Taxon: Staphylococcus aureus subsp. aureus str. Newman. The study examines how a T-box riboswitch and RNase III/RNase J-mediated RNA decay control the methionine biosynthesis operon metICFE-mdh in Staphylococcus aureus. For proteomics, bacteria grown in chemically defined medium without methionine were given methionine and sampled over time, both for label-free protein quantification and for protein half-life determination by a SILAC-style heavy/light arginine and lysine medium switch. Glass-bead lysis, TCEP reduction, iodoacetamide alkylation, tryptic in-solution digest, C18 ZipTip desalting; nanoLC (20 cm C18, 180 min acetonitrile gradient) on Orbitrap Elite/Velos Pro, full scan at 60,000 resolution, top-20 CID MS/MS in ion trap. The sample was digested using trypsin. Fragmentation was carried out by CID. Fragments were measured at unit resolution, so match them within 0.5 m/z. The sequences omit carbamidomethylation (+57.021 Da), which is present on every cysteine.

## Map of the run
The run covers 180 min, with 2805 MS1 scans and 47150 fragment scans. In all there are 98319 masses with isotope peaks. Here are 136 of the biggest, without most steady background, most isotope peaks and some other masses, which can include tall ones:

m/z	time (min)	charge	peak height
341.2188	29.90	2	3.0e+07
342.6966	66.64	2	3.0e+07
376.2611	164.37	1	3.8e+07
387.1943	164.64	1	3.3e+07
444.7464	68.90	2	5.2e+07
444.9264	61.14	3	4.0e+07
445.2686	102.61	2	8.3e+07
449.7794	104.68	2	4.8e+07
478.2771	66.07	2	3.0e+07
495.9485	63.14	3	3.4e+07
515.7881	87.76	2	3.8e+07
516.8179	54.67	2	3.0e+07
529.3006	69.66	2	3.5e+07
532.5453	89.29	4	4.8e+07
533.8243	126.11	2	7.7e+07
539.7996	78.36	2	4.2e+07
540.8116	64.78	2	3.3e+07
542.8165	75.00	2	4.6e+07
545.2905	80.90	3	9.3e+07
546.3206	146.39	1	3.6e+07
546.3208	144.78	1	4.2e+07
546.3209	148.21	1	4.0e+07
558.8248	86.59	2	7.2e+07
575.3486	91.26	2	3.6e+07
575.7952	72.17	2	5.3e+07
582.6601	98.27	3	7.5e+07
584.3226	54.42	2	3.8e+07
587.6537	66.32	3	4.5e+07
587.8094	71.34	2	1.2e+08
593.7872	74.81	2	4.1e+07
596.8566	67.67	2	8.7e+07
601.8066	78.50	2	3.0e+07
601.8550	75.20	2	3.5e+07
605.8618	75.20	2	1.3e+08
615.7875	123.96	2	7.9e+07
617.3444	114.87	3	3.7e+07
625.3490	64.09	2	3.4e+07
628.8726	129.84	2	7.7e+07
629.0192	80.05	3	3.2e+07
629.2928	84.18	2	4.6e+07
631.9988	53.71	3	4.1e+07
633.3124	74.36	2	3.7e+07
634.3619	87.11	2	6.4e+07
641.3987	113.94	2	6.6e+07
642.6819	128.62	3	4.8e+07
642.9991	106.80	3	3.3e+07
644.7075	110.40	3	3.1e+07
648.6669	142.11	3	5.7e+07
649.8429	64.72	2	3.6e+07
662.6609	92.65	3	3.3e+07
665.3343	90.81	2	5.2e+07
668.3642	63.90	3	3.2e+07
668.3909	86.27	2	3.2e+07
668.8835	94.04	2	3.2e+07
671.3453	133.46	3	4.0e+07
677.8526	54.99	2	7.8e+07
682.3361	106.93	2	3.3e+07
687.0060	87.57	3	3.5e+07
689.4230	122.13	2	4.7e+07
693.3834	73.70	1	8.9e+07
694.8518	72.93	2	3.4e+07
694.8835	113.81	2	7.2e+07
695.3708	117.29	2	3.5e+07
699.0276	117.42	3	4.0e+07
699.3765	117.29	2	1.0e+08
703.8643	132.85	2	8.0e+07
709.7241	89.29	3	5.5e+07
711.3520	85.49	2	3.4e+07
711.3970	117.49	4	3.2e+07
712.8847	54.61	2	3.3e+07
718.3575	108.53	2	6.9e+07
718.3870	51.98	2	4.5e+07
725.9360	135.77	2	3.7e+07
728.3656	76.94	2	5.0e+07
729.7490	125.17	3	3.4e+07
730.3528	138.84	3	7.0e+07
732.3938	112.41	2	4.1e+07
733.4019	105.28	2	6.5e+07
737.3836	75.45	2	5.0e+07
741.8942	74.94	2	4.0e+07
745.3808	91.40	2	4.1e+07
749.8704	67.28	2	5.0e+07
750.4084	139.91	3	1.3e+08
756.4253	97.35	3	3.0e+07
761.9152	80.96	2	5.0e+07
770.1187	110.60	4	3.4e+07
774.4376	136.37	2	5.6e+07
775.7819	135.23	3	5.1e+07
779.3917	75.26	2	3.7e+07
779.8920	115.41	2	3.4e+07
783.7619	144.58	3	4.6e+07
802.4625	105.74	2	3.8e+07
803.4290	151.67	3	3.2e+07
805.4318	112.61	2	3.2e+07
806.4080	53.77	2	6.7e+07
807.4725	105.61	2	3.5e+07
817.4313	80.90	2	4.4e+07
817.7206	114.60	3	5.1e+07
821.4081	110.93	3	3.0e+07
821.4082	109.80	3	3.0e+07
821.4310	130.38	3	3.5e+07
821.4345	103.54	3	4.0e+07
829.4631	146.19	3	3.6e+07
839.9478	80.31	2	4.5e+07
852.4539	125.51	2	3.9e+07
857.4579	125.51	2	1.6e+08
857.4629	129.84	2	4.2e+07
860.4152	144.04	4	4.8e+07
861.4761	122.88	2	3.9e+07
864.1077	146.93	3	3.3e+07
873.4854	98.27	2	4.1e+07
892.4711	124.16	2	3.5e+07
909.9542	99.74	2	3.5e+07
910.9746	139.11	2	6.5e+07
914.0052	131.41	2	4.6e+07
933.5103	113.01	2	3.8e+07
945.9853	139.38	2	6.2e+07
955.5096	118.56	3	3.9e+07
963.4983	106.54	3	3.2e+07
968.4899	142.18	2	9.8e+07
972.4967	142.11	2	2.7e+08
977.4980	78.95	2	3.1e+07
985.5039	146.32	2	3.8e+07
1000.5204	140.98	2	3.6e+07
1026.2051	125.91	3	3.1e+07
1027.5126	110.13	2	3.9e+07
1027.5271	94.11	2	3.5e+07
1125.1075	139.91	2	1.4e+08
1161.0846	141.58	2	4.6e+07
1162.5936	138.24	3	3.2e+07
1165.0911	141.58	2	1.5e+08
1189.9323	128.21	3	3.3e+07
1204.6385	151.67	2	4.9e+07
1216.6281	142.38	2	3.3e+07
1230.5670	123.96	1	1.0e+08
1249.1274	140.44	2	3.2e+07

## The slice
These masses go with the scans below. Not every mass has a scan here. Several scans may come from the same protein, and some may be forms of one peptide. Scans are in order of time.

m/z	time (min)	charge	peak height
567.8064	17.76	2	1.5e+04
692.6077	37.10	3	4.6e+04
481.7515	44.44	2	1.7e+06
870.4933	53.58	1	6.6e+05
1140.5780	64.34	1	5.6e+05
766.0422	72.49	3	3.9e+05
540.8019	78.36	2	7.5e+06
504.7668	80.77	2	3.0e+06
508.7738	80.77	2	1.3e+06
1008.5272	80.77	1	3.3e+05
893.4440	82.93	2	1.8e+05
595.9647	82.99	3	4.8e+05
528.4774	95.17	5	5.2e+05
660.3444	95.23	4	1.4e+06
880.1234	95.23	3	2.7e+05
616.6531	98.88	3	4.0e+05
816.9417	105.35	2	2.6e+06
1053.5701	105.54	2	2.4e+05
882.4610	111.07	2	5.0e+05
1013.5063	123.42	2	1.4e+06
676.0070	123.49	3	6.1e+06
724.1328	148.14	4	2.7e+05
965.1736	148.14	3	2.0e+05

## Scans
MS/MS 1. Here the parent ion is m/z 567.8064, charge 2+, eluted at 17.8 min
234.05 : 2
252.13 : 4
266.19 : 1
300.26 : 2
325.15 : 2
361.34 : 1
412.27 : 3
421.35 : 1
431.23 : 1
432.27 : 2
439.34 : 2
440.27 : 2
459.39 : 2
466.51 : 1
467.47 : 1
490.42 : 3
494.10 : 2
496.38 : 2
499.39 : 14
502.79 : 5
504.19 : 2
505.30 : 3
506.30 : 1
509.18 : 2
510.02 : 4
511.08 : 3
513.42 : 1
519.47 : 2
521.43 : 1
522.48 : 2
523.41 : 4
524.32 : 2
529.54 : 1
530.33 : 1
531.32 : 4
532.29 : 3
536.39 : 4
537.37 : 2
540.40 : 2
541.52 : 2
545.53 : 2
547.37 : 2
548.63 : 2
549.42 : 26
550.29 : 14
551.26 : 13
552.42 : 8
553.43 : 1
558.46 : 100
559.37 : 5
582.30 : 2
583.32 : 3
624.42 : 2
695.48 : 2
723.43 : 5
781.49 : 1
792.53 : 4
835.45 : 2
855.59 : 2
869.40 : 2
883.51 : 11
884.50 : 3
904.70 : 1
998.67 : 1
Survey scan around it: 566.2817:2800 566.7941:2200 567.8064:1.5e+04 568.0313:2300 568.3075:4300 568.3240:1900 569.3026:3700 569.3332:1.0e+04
Identified fragments: y2 +PK(+8.01) at 252.13 | y3 +C at 412.27 | b4 at 496.38 | b5 +Q at 624.42 | b6 +V at 723.43 | b7 +C at 883.51 | prec-H2O²⁺ at 558.46 | b7 M+1 at 884.50
First choice: VR(+10.01)TEQVCPK(+8.01)
Confidence: near certain, 99%

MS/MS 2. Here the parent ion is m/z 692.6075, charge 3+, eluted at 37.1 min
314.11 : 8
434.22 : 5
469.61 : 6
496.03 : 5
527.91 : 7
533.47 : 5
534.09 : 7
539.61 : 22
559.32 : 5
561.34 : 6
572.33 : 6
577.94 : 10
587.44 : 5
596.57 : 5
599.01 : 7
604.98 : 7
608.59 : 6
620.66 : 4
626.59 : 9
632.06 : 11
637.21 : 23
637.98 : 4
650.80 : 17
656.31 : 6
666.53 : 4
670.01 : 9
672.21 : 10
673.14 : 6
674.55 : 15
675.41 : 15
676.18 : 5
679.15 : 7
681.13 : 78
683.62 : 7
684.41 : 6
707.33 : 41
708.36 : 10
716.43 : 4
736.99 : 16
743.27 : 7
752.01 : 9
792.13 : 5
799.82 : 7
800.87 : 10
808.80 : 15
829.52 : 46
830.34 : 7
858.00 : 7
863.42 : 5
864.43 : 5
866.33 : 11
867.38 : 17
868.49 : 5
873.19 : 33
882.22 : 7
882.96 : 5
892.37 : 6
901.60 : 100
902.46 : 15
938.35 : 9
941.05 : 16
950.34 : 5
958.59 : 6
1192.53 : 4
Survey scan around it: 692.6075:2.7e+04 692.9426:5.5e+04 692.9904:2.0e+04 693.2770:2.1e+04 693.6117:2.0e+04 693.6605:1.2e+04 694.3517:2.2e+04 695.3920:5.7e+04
Identified fragments: y6 at 707.33 | y7 +C at 867.38 | y8 +A at 938.35 | y10²⁺ +EE at 599.01 | y11²⁺ +F at 672.21 | y12²⁺ +E at 736.99 | y13²⁺ +Q at 800.87 | y14²⁺ +G at 829.52 | y15²⁺ +S at 873.19 | y16²⁺ +G at 901.60 | y17²⁺ +N at 958.59 | b3-H2O at 314.11 | y6 M+1 at 708.36 | y7 M+1 at 868.49
First choice: CNGSGQEFEEACPTCHGK(+8.01)
Confidence: near certain, 99%

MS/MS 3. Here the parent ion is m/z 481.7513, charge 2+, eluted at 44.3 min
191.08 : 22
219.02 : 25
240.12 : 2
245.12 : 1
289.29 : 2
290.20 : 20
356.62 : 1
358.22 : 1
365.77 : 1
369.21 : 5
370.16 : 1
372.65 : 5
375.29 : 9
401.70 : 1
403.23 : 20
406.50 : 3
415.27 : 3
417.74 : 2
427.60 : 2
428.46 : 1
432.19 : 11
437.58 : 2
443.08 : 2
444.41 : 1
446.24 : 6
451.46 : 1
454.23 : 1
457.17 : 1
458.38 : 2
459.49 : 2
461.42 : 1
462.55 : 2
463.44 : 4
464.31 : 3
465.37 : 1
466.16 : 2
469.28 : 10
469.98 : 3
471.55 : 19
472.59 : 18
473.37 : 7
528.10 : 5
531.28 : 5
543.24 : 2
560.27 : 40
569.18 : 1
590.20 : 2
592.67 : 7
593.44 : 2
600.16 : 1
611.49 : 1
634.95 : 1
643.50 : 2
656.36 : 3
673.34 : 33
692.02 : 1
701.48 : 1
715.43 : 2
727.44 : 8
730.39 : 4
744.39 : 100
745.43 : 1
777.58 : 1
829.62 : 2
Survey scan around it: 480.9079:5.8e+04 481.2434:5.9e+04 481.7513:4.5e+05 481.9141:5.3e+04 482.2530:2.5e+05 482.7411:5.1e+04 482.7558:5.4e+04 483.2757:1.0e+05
Identified fragments: y4 at 432.19 | y5 +K at 560.27 | y6 +I at 673.34 | y7 +A at 744.39 | y7²⁺ at 372.65 | y8²⁺ +F at 446.24 | b2 +AF at 219.02 | b3 +A at 290.20 | b4 +I at 403.23 | b5 +K at 531.28 | y5-NH3 at 543.24 | y6-NH3 at 656.36 | y7-NH3 at 727.44 | a2 at 191.08 | a4 at 375.29 | y7 M+1 at 745.43
First choice: AFAIKPSND
Confidence: near certain, 99%

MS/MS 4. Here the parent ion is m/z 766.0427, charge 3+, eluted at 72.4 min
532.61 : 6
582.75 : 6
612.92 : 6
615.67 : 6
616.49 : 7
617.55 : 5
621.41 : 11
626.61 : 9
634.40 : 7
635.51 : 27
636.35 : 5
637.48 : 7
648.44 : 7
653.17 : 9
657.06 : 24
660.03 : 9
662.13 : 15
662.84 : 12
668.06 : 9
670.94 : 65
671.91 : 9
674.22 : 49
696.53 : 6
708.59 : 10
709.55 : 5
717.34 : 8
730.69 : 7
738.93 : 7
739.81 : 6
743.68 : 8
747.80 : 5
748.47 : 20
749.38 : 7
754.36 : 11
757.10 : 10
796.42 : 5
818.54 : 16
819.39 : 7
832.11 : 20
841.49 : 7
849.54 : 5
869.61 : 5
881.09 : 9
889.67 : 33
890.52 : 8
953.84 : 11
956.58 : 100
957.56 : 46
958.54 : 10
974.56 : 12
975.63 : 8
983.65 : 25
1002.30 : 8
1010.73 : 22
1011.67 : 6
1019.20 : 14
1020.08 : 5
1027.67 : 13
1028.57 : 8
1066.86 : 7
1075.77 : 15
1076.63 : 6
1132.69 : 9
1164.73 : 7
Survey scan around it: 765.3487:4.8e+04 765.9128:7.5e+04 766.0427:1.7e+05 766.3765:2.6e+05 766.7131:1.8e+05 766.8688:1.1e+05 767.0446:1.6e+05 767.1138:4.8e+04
Identified fragments: y6 at 616.49 | y9 +PGW at 956.58 | y10 +A at 1027.67 | y11 +H at 1164.73 | y17²⁺ at 889.67 | y18²⁺ +K at 953.84 | y19³⁺ +N at 674.22 | b5 at 634.40 | b10 at 1132.69 | b11²⁺ +H at 635.51 | b12²⁺ +A at 670.94 | b16²⁺ at 869.61 | b18²⁺ +LD at 983.65 | b19²⁺ +A at 1019.20 | b20²⁺ +L at 1075.77 | b11-H2O²⁺ at 626.61 | b18-H2O²⁺ at 974.56 | y16²⁺ or b15-H2O²⁺ at 832.11 | y9 M+1 at 957.56 | y10 M+1 at 1028.57
First choice: FENKDANGQQHAPGWGLDALK
Confidence: near certain, 99%

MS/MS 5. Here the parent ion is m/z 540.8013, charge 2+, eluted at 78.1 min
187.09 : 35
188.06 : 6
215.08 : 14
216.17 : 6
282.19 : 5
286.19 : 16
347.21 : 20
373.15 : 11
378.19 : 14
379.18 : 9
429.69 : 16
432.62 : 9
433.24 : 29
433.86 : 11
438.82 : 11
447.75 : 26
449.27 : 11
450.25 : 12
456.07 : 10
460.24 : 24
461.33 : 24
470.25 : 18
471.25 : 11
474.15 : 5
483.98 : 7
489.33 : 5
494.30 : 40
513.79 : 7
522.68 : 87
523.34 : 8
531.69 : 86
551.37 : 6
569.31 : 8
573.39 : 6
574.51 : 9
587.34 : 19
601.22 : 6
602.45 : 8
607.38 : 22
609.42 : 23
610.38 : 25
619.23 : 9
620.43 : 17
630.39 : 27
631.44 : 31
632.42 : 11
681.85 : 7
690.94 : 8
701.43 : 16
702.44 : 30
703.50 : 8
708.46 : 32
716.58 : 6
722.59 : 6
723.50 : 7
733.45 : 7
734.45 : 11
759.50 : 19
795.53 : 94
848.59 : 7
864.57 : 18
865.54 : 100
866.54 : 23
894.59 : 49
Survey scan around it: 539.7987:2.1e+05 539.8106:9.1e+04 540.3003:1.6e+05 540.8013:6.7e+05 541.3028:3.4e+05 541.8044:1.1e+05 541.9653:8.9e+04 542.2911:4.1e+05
Identified fragments: y3 +TVK at 347.21 | y4 +F at 494.30 | y5 +L at 607.38 | y6 +T at 708.46 | y7 +S at 795.53 | y8 +V at 894.59 | y8²⁺ at 447.75 | b2 +GE at 187.09 | b3 +V at 286.19 | b4 +S at 373.15 | b5 +T at 474.15 | b6 +L at 587.34 | b7 +F at 734.45 | b6-H2O at 569.31 | prec-H2O²⁺ at 531.69
First choice: GEVSTLFTVK
Confidence: near certain, 99%

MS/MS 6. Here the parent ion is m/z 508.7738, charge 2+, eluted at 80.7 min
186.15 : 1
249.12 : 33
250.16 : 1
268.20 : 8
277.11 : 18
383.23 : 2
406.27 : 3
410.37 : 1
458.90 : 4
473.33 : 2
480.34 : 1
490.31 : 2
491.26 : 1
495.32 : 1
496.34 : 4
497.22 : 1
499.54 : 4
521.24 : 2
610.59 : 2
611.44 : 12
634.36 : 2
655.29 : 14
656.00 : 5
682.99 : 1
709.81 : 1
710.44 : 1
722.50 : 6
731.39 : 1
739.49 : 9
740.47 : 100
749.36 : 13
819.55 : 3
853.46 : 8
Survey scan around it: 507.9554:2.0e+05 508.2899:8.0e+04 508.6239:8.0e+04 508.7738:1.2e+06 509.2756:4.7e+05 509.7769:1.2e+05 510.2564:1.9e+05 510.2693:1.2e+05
Identified fragments: y2 +LK(+8.01) at 268.20 | y3 +D at 383.23 | y4 +I at 496.34 | y5 +D at 611.44 | y6 +E at 740.47 | y7 +L at 853.46 | b2 +YL at 277.11 | b3 +E at 406.27 | b4 +D at 521.24 | b5 +I at 634.36 | b6 +D at 749.36 | y6-H2O at 722.50 | b6-H2O at 731.39 | a2 at 249.12 | y4 M+1 at 497.22
First choice: YLEDIDLK(+8.01)
Confidence: near certain, 99%

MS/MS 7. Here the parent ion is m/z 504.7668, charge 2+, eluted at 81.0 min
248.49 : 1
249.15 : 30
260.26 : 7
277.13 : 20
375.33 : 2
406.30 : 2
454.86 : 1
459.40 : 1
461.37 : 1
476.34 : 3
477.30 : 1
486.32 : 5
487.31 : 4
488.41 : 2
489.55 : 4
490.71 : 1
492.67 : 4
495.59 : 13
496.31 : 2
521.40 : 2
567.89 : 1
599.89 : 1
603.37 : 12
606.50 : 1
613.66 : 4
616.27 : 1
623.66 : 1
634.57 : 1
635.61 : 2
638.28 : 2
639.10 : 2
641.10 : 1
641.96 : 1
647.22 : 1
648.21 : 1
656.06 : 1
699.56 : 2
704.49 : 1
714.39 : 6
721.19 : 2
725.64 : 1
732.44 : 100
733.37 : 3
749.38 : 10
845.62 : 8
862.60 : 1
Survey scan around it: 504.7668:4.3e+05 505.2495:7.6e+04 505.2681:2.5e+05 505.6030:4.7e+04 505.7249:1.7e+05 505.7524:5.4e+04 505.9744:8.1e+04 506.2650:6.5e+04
Against scan 6, this peptide measures about 8.01 Da lighter. The peaks in common include scan 6's b2, b3 and b6. Moved by the same mass: that scan's y2 to 260.26, y3 to 375.33, y5 to 603.37, y6 to 732.44, y7 to 845.62.
Identified fragments: y2 +LK at 260.26 | y3 +D at 375.33 | y5 +DI at 603.37 | y6 +E at 732.44 | y7 +L at 845.62 | b2 +YL at 277.13 | b3 +E at 406.30 | b6 +DID at 749.38 | y6-H2O at 714.39 | a2 at 249.15 | prec-H2O²⁺ at 495.59 | y6 M+1 at 733.37
First choice: YLEDIDLK
Confidence: near certain, 99%

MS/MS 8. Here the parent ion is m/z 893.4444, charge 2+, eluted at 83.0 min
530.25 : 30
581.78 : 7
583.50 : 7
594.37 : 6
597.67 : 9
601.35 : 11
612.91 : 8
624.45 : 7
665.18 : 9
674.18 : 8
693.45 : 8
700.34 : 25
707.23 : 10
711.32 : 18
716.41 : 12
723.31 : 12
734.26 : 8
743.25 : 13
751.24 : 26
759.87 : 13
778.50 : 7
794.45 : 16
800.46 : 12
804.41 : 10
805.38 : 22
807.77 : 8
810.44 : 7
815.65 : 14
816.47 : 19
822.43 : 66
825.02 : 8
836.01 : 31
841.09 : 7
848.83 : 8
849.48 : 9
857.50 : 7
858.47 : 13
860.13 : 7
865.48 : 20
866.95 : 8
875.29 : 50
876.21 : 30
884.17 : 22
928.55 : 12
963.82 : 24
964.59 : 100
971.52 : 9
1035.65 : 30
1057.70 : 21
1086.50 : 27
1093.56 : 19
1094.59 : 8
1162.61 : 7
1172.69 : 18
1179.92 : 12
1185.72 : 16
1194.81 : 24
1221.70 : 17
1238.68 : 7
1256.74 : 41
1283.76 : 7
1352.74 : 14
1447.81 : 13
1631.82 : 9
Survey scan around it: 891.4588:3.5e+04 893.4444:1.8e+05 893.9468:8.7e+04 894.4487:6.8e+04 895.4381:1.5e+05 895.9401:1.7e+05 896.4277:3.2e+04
Identified fragments: y6 at 624.45 | y7 +W at 810.44 | y9 +PG at 964.59 | y10 +A at 1035.65 | y11 +H at 1172.69 | y15²⁺ at 800.46 | y16²⁺ +A at 836.01 | b7 at 751.24 | b8 +A at 822.43 | b11 +PGW at 1162.61 | b11²⁺ at 581.78 | b14 +GLD at 1447.81 | b15²⁺ +A at 759.87 | b16 +L at 1631.82 | b16²⁺ at 816.47 | y8-H2O at 849.48 | y12-NH3 at 1283.76 | b7-NH3 at 734.26 | b8-H2O at 804.41 | b8-NH3 at 805.38 | a7 at 723.31 | a8 at 794.45
First choice: DANGQQHAPGWGLDALK(+8.01)
Confidence: near certain, 99%

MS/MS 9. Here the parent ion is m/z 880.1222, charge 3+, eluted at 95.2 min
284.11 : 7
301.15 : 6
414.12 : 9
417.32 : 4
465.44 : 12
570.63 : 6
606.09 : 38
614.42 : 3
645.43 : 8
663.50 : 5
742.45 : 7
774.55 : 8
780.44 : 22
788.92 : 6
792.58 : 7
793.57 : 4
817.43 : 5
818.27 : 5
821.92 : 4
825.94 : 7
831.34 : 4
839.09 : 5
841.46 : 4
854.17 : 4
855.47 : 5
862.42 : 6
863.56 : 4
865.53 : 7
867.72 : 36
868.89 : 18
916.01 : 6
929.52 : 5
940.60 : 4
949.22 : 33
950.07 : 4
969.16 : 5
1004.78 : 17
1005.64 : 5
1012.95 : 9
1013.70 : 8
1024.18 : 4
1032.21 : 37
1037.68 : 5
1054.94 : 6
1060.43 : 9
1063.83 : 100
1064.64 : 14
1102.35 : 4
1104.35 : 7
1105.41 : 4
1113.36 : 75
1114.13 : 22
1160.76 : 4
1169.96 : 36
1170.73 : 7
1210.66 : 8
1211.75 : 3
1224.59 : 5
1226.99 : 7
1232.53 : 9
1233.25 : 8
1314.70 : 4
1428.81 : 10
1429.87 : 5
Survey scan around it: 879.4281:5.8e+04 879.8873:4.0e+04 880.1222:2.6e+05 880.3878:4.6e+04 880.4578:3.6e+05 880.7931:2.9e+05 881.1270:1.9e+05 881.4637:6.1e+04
Identified fragments: y3 +NKR at 417.32 | y5 +VE at 645.43 | y6 +F at 792.58 | y7 +H at 929.52 | y7²⁺ at 465.44 | y10 +API at 1210.66 | y10²⁺ at 606.09 | y11²⁺ +D at 663.50 | y14²⁺ +THI at 839.09 | y15²⁺ +G at 867.72 | y16²⁺ +Y at 949.22 | y17²⁺ +Q at 1012.95 | y18²⁺ +T at 1063.83 | y19²⁺ +V at 1113.36 | y20²⁺ +I at 1169.96 | y20³⁺ at 780.44 | y21²⁺ +N at 1226.99 | b2 +WN at 301.15 | b3 +I at 414.12 | b5 +VT at 614.42 | b6 +Q at 742.45 | b12 at 1428.81 | b15²⁺ +API at 855.47 | b21²⁺ at 1232.53 | b2-NH3 at 284.11 | y6 M+1 at 793.57 | y10 M+1 at 1211.75 | b12 M+1 at 1429.87
First choice: WNIVTQYGTHIDAPIHFVENKR
Confidence: near certain, 99%

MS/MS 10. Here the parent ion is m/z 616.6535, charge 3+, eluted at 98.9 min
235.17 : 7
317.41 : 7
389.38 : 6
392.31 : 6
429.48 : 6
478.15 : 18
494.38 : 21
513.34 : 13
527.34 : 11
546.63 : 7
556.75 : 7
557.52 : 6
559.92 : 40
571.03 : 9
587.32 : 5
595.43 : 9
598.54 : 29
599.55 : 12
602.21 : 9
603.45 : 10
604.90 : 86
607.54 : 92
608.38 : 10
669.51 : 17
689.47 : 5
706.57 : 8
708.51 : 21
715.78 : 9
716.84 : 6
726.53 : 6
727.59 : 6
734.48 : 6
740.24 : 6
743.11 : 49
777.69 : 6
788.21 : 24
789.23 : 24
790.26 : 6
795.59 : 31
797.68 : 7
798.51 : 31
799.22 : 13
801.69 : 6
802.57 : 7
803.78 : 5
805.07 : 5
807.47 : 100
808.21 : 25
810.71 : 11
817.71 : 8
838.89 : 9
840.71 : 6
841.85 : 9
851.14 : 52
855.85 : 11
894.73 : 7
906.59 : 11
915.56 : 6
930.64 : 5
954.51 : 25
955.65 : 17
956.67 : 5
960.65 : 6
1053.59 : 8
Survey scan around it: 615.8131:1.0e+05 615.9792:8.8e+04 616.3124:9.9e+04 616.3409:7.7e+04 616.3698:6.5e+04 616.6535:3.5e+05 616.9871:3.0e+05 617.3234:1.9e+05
Against scan 5, this peptide measures about 767.35 Da heavier. Shared peaks include that scan's y4, y5, y6, y7 and y8. Shifted by that mass: that scan's b2 to 954.51 (b8 here), b3 to 1053.59 (b9 here).
Identified fragments: y4 at 494.38 | y5 +L at 607.54 | y6 +T at 708.51 | y7 +S at 795.59 | y8 +V at 894.73 | y11²⁺ +KGE at 604.90 | y13²⁺ +FE at 743.11 | y15²⁺ +SE at 851.14 | b2 +FS at 235.17 | b8 at 954.51 | b8²⁺ at 478.15 | b9 +V at 1053.59 | b9²⁺ at 527.34 | b10²⁺ +S at 571.03 | y14-H2O²⁺ at 798.51 | y14²⁺ or b7-H2O at 807.47 | y5 M+1 at 608.38 | b8 M+1 at 955.65
First choice: FSEFEKGEVSTLFTVK
Confidence: near certain, 99%

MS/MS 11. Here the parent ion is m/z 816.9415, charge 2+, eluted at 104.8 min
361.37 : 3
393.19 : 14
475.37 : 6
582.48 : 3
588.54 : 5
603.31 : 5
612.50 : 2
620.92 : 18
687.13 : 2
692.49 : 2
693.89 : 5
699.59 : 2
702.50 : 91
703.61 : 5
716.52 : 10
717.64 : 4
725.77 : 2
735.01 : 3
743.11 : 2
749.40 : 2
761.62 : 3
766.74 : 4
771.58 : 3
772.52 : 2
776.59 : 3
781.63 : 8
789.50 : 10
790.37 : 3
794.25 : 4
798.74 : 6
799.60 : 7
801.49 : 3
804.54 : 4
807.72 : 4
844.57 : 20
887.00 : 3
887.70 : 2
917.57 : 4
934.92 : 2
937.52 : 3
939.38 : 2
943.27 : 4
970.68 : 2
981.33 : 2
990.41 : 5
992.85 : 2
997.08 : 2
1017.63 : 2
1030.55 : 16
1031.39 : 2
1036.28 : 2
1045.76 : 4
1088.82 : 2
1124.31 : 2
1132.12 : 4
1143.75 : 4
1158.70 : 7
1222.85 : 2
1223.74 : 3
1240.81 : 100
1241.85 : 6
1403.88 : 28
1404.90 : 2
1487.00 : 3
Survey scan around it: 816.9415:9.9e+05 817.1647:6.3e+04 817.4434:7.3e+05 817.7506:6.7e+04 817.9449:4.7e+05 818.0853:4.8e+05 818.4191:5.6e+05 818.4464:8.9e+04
Identified fragments: y3 +TLK at 361.37 | y4 +N at 475.37 | y5 +L at 588.54 | y6 +Q at 716.52 | y7 +Q at 844.57 | y8 +W at 1030.55 | y9 +L at 1143.75 | y10 +P at 1240.81 | y10²⁺ at 620.92 | y11 +Y at 1403.88 | y11²⁺ at 702.50 | b3 +TQY at 393.19 | b5 +PL at 603.31 | b6 +W at 789.50 | b7 +Q at 917.57 | b9 +QL at 1158.70 | b12 +NTL at 1487.00 | y10-NH3 at 1223.74 | b6-H2O at 771.58 | a8 at 1017.63 | y6 M+1 at 717.64 | b6 M+1 at 790.37 | y8 M+1 at 1031.39 | y10 M+1 at 1241.85 | y11 M+1 at 1404.90
First choice: TQYPLWQQLNTLK
Confidence: near certain, 99%

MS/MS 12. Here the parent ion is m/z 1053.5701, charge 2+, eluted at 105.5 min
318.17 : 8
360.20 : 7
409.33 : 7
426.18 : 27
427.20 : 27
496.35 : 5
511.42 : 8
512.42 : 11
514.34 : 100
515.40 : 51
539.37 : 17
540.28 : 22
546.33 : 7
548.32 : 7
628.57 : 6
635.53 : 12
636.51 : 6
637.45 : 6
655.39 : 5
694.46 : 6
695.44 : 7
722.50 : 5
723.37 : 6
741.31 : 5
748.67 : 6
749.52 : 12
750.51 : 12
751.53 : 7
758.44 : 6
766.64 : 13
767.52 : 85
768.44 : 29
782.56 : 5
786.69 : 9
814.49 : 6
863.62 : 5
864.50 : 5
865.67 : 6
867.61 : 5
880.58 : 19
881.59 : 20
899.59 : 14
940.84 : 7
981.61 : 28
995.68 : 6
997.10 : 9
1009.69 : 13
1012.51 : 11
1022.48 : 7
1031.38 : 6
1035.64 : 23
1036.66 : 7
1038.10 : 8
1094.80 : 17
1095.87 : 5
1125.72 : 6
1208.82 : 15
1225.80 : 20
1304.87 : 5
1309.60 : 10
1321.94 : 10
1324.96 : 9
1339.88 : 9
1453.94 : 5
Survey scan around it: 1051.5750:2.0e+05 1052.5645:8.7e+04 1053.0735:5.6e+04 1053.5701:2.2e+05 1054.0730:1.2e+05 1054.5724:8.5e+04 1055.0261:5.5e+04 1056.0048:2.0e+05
Identified fragments: y8 at 767.52 | y9 +I at 880.58 | y10 +T at 981.61 | y11 +L at 1094.80 | y12 +M at 1225.80 | y13 +V at 1324.96 | y14 +E at 1453.94 | y19²⁺ at 997.10 | b5 at 539.37 | b7 +NE at 782.56 | b8 +V at 881.59 | b9 +M at 1012.51 | b10 +L at 1125.72 | b12 +TI at 1339.88 | y8-H2O at 749.52 | b6-H2O at 635.53 | b8-NH3 at 864.50 | b9-NH3 at 995.68 | a5 at 511.42 | y12-NH3 or b11-H2O at 1208.82 | y8 M+1 at 768.44 | y11 M+1 at 1095.87
First choice: IPTLNNEVMLTIPAGTQTGK(+8.01)
Confidence: very likely, 90%

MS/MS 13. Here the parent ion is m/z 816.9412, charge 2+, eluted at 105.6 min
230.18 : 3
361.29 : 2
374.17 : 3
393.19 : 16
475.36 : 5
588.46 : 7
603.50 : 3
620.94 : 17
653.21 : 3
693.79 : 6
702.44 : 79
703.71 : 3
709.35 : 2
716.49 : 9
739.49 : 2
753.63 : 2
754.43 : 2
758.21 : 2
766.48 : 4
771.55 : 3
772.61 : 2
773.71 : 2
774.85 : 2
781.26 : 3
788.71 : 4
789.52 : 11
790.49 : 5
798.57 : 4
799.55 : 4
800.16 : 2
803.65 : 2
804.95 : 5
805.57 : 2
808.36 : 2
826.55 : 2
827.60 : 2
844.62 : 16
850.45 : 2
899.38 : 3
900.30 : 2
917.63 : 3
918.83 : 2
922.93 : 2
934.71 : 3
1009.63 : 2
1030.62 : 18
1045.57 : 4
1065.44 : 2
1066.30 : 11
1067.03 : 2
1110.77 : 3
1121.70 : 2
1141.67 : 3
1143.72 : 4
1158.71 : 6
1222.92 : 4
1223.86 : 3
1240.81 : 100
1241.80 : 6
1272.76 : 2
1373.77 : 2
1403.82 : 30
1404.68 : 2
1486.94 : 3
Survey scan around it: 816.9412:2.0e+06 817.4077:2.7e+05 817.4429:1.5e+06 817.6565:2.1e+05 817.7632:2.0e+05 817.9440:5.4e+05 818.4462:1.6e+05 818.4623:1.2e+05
The same precursor as scan 11. Recurring here: that scan's y6, y7, y8, y9, y10, y10²⁺, y11 and y11²⁺.
Identified fragments: y3 +TLK at 361.29 | y4 +N at 475.36 | y5 +L at 588.46 | y6 +Q at 716.49 | y7 +Q at 844.62 | y8 +W at 1030.62 | y9 +L at 1143.72 | y10 +P at 1240.81 | y10²⁺ at 620.94 | y11 +Y at 1403.82 | y11²⁺ at 702.44 | y12²⁺ +Q at 766.48 | b2 +TQ at 230.18 | b3 +Y at 393.19 | b5 +PL at 603.50 | b6 +W at 789.52 | b7 +Q at 917.63 | b8 +Q at 1045.57 | b9 +L at 1158.71 | b10 +N at 1272.76 | b11 +T at 1373.77 | b12 +L at 1486.94 | y7-H2O at 826.55 | y7-NH3 at 827.60 | b6-H2O at 771.55 | b9-NH3 at 1141.67 | b6 M+1 at 790.49 | b7 M+1 at 918.83 | y10 M+1 at 1241.80 | y11 M+1 at 1404.68
First choice: TQYPLWQQLNTLK
Confidence: near certain, 99%

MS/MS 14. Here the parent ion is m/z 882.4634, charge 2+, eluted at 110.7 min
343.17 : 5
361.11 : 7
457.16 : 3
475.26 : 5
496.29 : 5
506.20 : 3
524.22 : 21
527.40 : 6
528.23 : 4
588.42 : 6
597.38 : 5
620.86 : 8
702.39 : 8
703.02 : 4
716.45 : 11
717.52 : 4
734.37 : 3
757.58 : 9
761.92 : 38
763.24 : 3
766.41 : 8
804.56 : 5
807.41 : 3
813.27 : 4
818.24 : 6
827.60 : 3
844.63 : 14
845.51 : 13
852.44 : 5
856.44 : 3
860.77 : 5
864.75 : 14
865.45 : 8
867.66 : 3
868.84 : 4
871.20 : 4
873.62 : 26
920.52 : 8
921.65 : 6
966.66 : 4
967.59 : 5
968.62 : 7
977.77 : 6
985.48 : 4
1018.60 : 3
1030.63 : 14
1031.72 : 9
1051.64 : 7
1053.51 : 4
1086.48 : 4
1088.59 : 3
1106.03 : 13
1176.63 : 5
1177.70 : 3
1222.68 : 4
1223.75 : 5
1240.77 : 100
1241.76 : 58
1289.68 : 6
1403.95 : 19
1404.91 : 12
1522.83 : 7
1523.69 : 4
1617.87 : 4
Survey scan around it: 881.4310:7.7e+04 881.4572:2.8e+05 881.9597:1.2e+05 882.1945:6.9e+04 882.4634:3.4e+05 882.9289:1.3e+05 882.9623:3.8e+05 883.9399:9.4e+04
Against scan 11, the neutral mass is about 131.04 Da heavier. Recurring here: scan 11's y4, y5, y7, y8, y10 and y11. Shifted by that mass: scan 11's b3 to 524.22 (b4 here), b5 to 734.37 (b6 here), b6 to 920.52 (b7 here), b9 to 1289.68 (b10 here), b12 to 1617.87 (b13 here).
Identified fragments: y4 at 475.26 | y5 +L at 588.42 | y7 +QQ at 844.63 | y8 +W at 1030.63 | y10 +PL at 1240.77 | y11 +Y at 1403.95 | y12²⁺ +Q at 766.41 | b4 at 524.22 | b6 +PL at 734.37 | b7 +W at 920.52 | b9 +QQ at 1176.63 | b10 +L at 1289.68 | b13 +NTL at 1617.87 | y7-NH3 at 827.60 | y10-H2O at 1222.68 | y10-NH3 at 1223.75 | y12-H2O²⁺ at 757.58 | b4-H2O at 506.20 | a4 at 496.29 | y6 or b6-H2O at 716.45 | prec-H2O²⁺ at 873.62 | y8 M+1 at 1031.72 | b9 M+1 at 1177.70 | y10 M+1 at 1241.76 | y11 M+1 at 1404.91
First choice: MTQYPLWQQLNTLK
Confidence: near certain, 99%

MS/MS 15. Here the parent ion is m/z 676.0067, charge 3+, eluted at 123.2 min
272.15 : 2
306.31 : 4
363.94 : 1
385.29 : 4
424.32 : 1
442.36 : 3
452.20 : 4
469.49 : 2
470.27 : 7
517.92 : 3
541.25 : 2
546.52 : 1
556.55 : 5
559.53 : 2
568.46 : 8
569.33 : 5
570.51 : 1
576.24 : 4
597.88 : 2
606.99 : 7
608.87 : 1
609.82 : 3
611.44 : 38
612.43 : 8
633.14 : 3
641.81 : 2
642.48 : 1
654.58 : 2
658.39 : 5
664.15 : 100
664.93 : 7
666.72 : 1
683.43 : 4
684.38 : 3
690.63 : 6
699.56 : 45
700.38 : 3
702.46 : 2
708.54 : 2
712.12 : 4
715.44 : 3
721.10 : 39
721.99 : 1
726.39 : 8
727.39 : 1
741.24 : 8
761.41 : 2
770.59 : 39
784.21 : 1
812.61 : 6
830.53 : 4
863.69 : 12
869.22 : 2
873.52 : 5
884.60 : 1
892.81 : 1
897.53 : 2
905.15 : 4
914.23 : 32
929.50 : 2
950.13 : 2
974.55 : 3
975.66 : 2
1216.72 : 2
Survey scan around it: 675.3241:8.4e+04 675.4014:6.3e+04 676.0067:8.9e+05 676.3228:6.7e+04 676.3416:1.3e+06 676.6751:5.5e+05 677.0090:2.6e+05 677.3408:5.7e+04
Identified fragments: y3 +IPR at 385.29 | y5 +PE at 611.44 | y5²⁺ at 306.31 | y6 +D at 726.39 | y7 +F at 873.52 | y8 +T at 974.55 | y9²⁺ +H at 556.55 | y10²⁺ +T at 606.99 | y12²⁺ +DL at 721.10 | y13²⁺ +V at 770.59 | y14²⁺ +W at 863.69 | y15²⁺ +T at 914.23 | b4-NH3 at 470.27 | b6-H2O at 683.43 | b12-H2O²⁺ at 699.56 | b10-H2O²⁺ or b5-H2O at 568.46 | y5 M+1 at 612.43 | y6 M+1 at 727.39 | y8 M+1 at 975.66
First choice: QATWVDLTHTFDPEIPR
Confidence: near certain, 99%

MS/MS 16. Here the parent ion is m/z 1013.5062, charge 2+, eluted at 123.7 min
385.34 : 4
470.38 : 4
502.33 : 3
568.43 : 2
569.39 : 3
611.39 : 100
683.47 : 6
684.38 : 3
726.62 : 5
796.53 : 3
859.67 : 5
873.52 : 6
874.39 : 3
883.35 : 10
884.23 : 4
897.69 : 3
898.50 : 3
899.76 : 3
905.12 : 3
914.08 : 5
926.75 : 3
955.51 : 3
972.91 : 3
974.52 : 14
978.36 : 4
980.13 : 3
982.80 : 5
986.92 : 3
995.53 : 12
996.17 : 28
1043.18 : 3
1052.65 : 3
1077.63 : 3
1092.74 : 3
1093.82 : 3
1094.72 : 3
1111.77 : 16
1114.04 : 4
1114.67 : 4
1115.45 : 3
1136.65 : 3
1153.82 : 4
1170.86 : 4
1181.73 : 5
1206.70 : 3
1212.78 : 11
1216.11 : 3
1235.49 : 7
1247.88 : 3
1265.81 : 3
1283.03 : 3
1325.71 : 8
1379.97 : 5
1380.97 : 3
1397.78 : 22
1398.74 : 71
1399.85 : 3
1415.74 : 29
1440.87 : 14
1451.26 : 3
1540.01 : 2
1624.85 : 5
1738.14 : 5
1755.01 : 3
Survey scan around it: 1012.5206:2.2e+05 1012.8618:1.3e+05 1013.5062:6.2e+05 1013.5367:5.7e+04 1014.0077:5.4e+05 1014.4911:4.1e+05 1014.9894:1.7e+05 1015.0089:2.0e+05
Same neutral mass as scan 15, at another charge and at about the same time. Recurring here: that scan's y3, y5, y7, y8 and y15²⁺.
Identified fragments: y3 +IPR at 385.34 | y5 +PE at 611.39 | y7 +FD at 873.52 | y8 +T at 974.52 | y9 +H at 1111.77 | y10 +T at 1212.78 | y11 +L at 1325.71 | y12 +D at 1440.87 | y15²⁺ +TWV at 914.08 | b9 at 1052.65 | b12 +TFD at 1415.74 | b15 +PEI at 1755.01 | b4-NH3 at 470.38 | b5-H2O at 568.43 | b5-NH3 at 569.39 | b6-H2O at 683.47 | b7-H2O at 796.53 | b8-NH3 at 898.50 | b10-NH3 at 1136.65 | b12-H2O at 1397.78 | b12-NH3 at 1398.74 | b14-NH3 at 1624.85 | y7 M+1 at 874.39 | b12-NH3 M+1 at 1399.85
First choice: QATWVDLTHTFDPEIPR
Confidence: near certain, 99%

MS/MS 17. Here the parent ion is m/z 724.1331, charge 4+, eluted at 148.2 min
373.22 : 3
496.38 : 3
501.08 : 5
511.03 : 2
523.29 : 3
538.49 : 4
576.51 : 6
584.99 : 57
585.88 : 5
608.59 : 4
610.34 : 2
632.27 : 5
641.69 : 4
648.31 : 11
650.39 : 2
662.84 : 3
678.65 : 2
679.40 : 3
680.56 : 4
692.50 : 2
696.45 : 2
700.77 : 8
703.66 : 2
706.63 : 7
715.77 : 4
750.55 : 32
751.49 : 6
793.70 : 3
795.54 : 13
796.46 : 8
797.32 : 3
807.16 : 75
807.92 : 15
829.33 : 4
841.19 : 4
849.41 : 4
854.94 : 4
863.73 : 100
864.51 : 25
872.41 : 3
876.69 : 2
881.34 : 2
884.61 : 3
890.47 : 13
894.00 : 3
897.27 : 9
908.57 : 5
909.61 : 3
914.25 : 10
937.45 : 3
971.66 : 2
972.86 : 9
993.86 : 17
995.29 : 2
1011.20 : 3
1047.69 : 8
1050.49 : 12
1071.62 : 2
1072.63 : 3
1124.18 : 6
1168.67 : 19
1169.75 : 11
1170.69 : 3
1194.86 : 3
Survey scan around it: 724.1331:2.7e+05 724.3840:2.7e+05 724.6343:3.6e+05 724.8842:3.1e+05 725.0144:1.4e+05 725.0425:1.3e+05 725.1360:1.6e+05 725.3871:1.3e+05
Identified fragments: y3 +FAK(+8.01) at 373.22 | y5 +FQ at 648.31 | y6 +F at 795.54 | y8 +YL at 1071.62 | y9 +P at 1168.67 | y9²⁺ at 584.99 | b13²⁺ at 750.55 | b14²⁺ +L at 807.16 | b15²⁺ +L at 863.73 | b17²⁺ +PY at 993.86 | b18²⁺ +L at 1050.49 | y7-H2O or b22³⁺ at 890.47 | y6 M+1 at 796.46 | y9 M+1 at 1169.75
First choice: LSNEHDHLDIPIDLLPYLFFQFAK(+8.01)
Confidence: near certain, 99%

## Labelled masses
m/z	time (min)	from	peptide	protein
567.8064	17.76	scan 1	VR(+10.01)TEQVCPK(+8.01)	dnaJ
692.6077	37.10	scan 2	CNGSGQEFEEACPTCHGK(+8.01)	dnaJ
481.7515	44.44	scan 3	AFAIKPSND	Uncharacterized protein (A0A0H3K6W6)
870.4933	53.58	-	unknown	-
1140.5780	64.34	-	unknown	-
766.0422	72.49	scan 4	FENKDANGQQHAPGWGLDALK	Uncharacterized protein (A0A0H3K6W6)
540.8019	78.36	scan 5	GEVSTLFTVK	Uncharacterized protein (A0A0H3K6W6)
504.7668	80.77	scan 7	YLEDIDLK	Uncharacterized protein (A0A0H3K6W6)
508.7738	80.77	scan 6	YLEDIDLK(+8.01)	Uncharacterized protein (A0A0H3K6W6)
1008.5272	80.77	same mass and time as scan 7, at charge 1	YLEDIDLK	Uncharacterized protein (A0A0H3K6W6)
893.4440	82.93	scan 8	DANGQQHAPGWGLDALK(+8.01)	Uncharacterized protein (A0A0H3K6W6)
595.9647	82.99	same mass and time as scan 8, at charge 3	DANGQQHAPGWGLDALK(+8.01)	Uncharacterized protein (A0A0H3K6W6)
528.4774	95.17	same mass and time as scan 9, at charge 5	WNIVTQYGTHIDAPIHFVENKR	Uncharacterized protein (A0A0H3K6W6)
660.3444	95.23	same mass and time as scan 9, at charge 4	WNIVTQYGTHIDAPIHFVENKR	Uncharacterized protein (A0A0H3K6W6)
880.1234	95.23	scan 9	WNIVTQYGTHIDAPIHFVENKR	Uncharacterized protein (A0A0H3K6W6)
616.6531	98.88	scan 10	FSEFEKGEVSTLFTVK	Uncharacterized protein (A0A0H3K6W6)
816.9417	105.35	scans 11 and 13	TQYPLWQQLNTLK	Uncharacterized protein (A0A0H3K6W6)
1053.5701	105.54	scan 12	IPTLNNEVMLTIPAGTQTGK(+8.01)	dnaJ
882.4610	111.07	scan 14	MTQYPLWQQLNTLK	Uncharacterized protein (A0A0H3K6W6)
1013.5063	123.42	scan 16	QATWVDLTHTFDPEIPR	Uncharacterized protein (A0A0H3K6W6)
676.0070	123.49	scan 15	QATWVDLTHTFDPEIPR	Uncharacterized protein (A0A0H3K6W6)
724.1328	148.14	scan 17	LSNEHDHLDIPIDLLPYLFFQFAK(+8.01)	Uncharacterized protein (A0A0H3KFQ9)
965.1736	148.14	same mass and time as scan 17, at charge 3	LSNEHDHLDIPIDLLPYLFFQFAK(+8.01)	Uncharacterized protein (A0A0H3KFQ9)

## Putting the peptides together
- Scans 1, 2 and 12: 3 peptides of Chaperone protein DnaJ (dnaJ, A6QHC2). These scans cover residues 186-212 and 291-310 of its 379 residues.
- Scans 3, 4, 5, 6, 7, 8, 9, 10, 11, 13, 14, 15 and 16: 10 peptides of Uncharacterized protein (NWMN_0347, A0A0H3K6W6). These scans cover residues 1-47, 56-85, 145-165 and 242-250 of its 250 residues.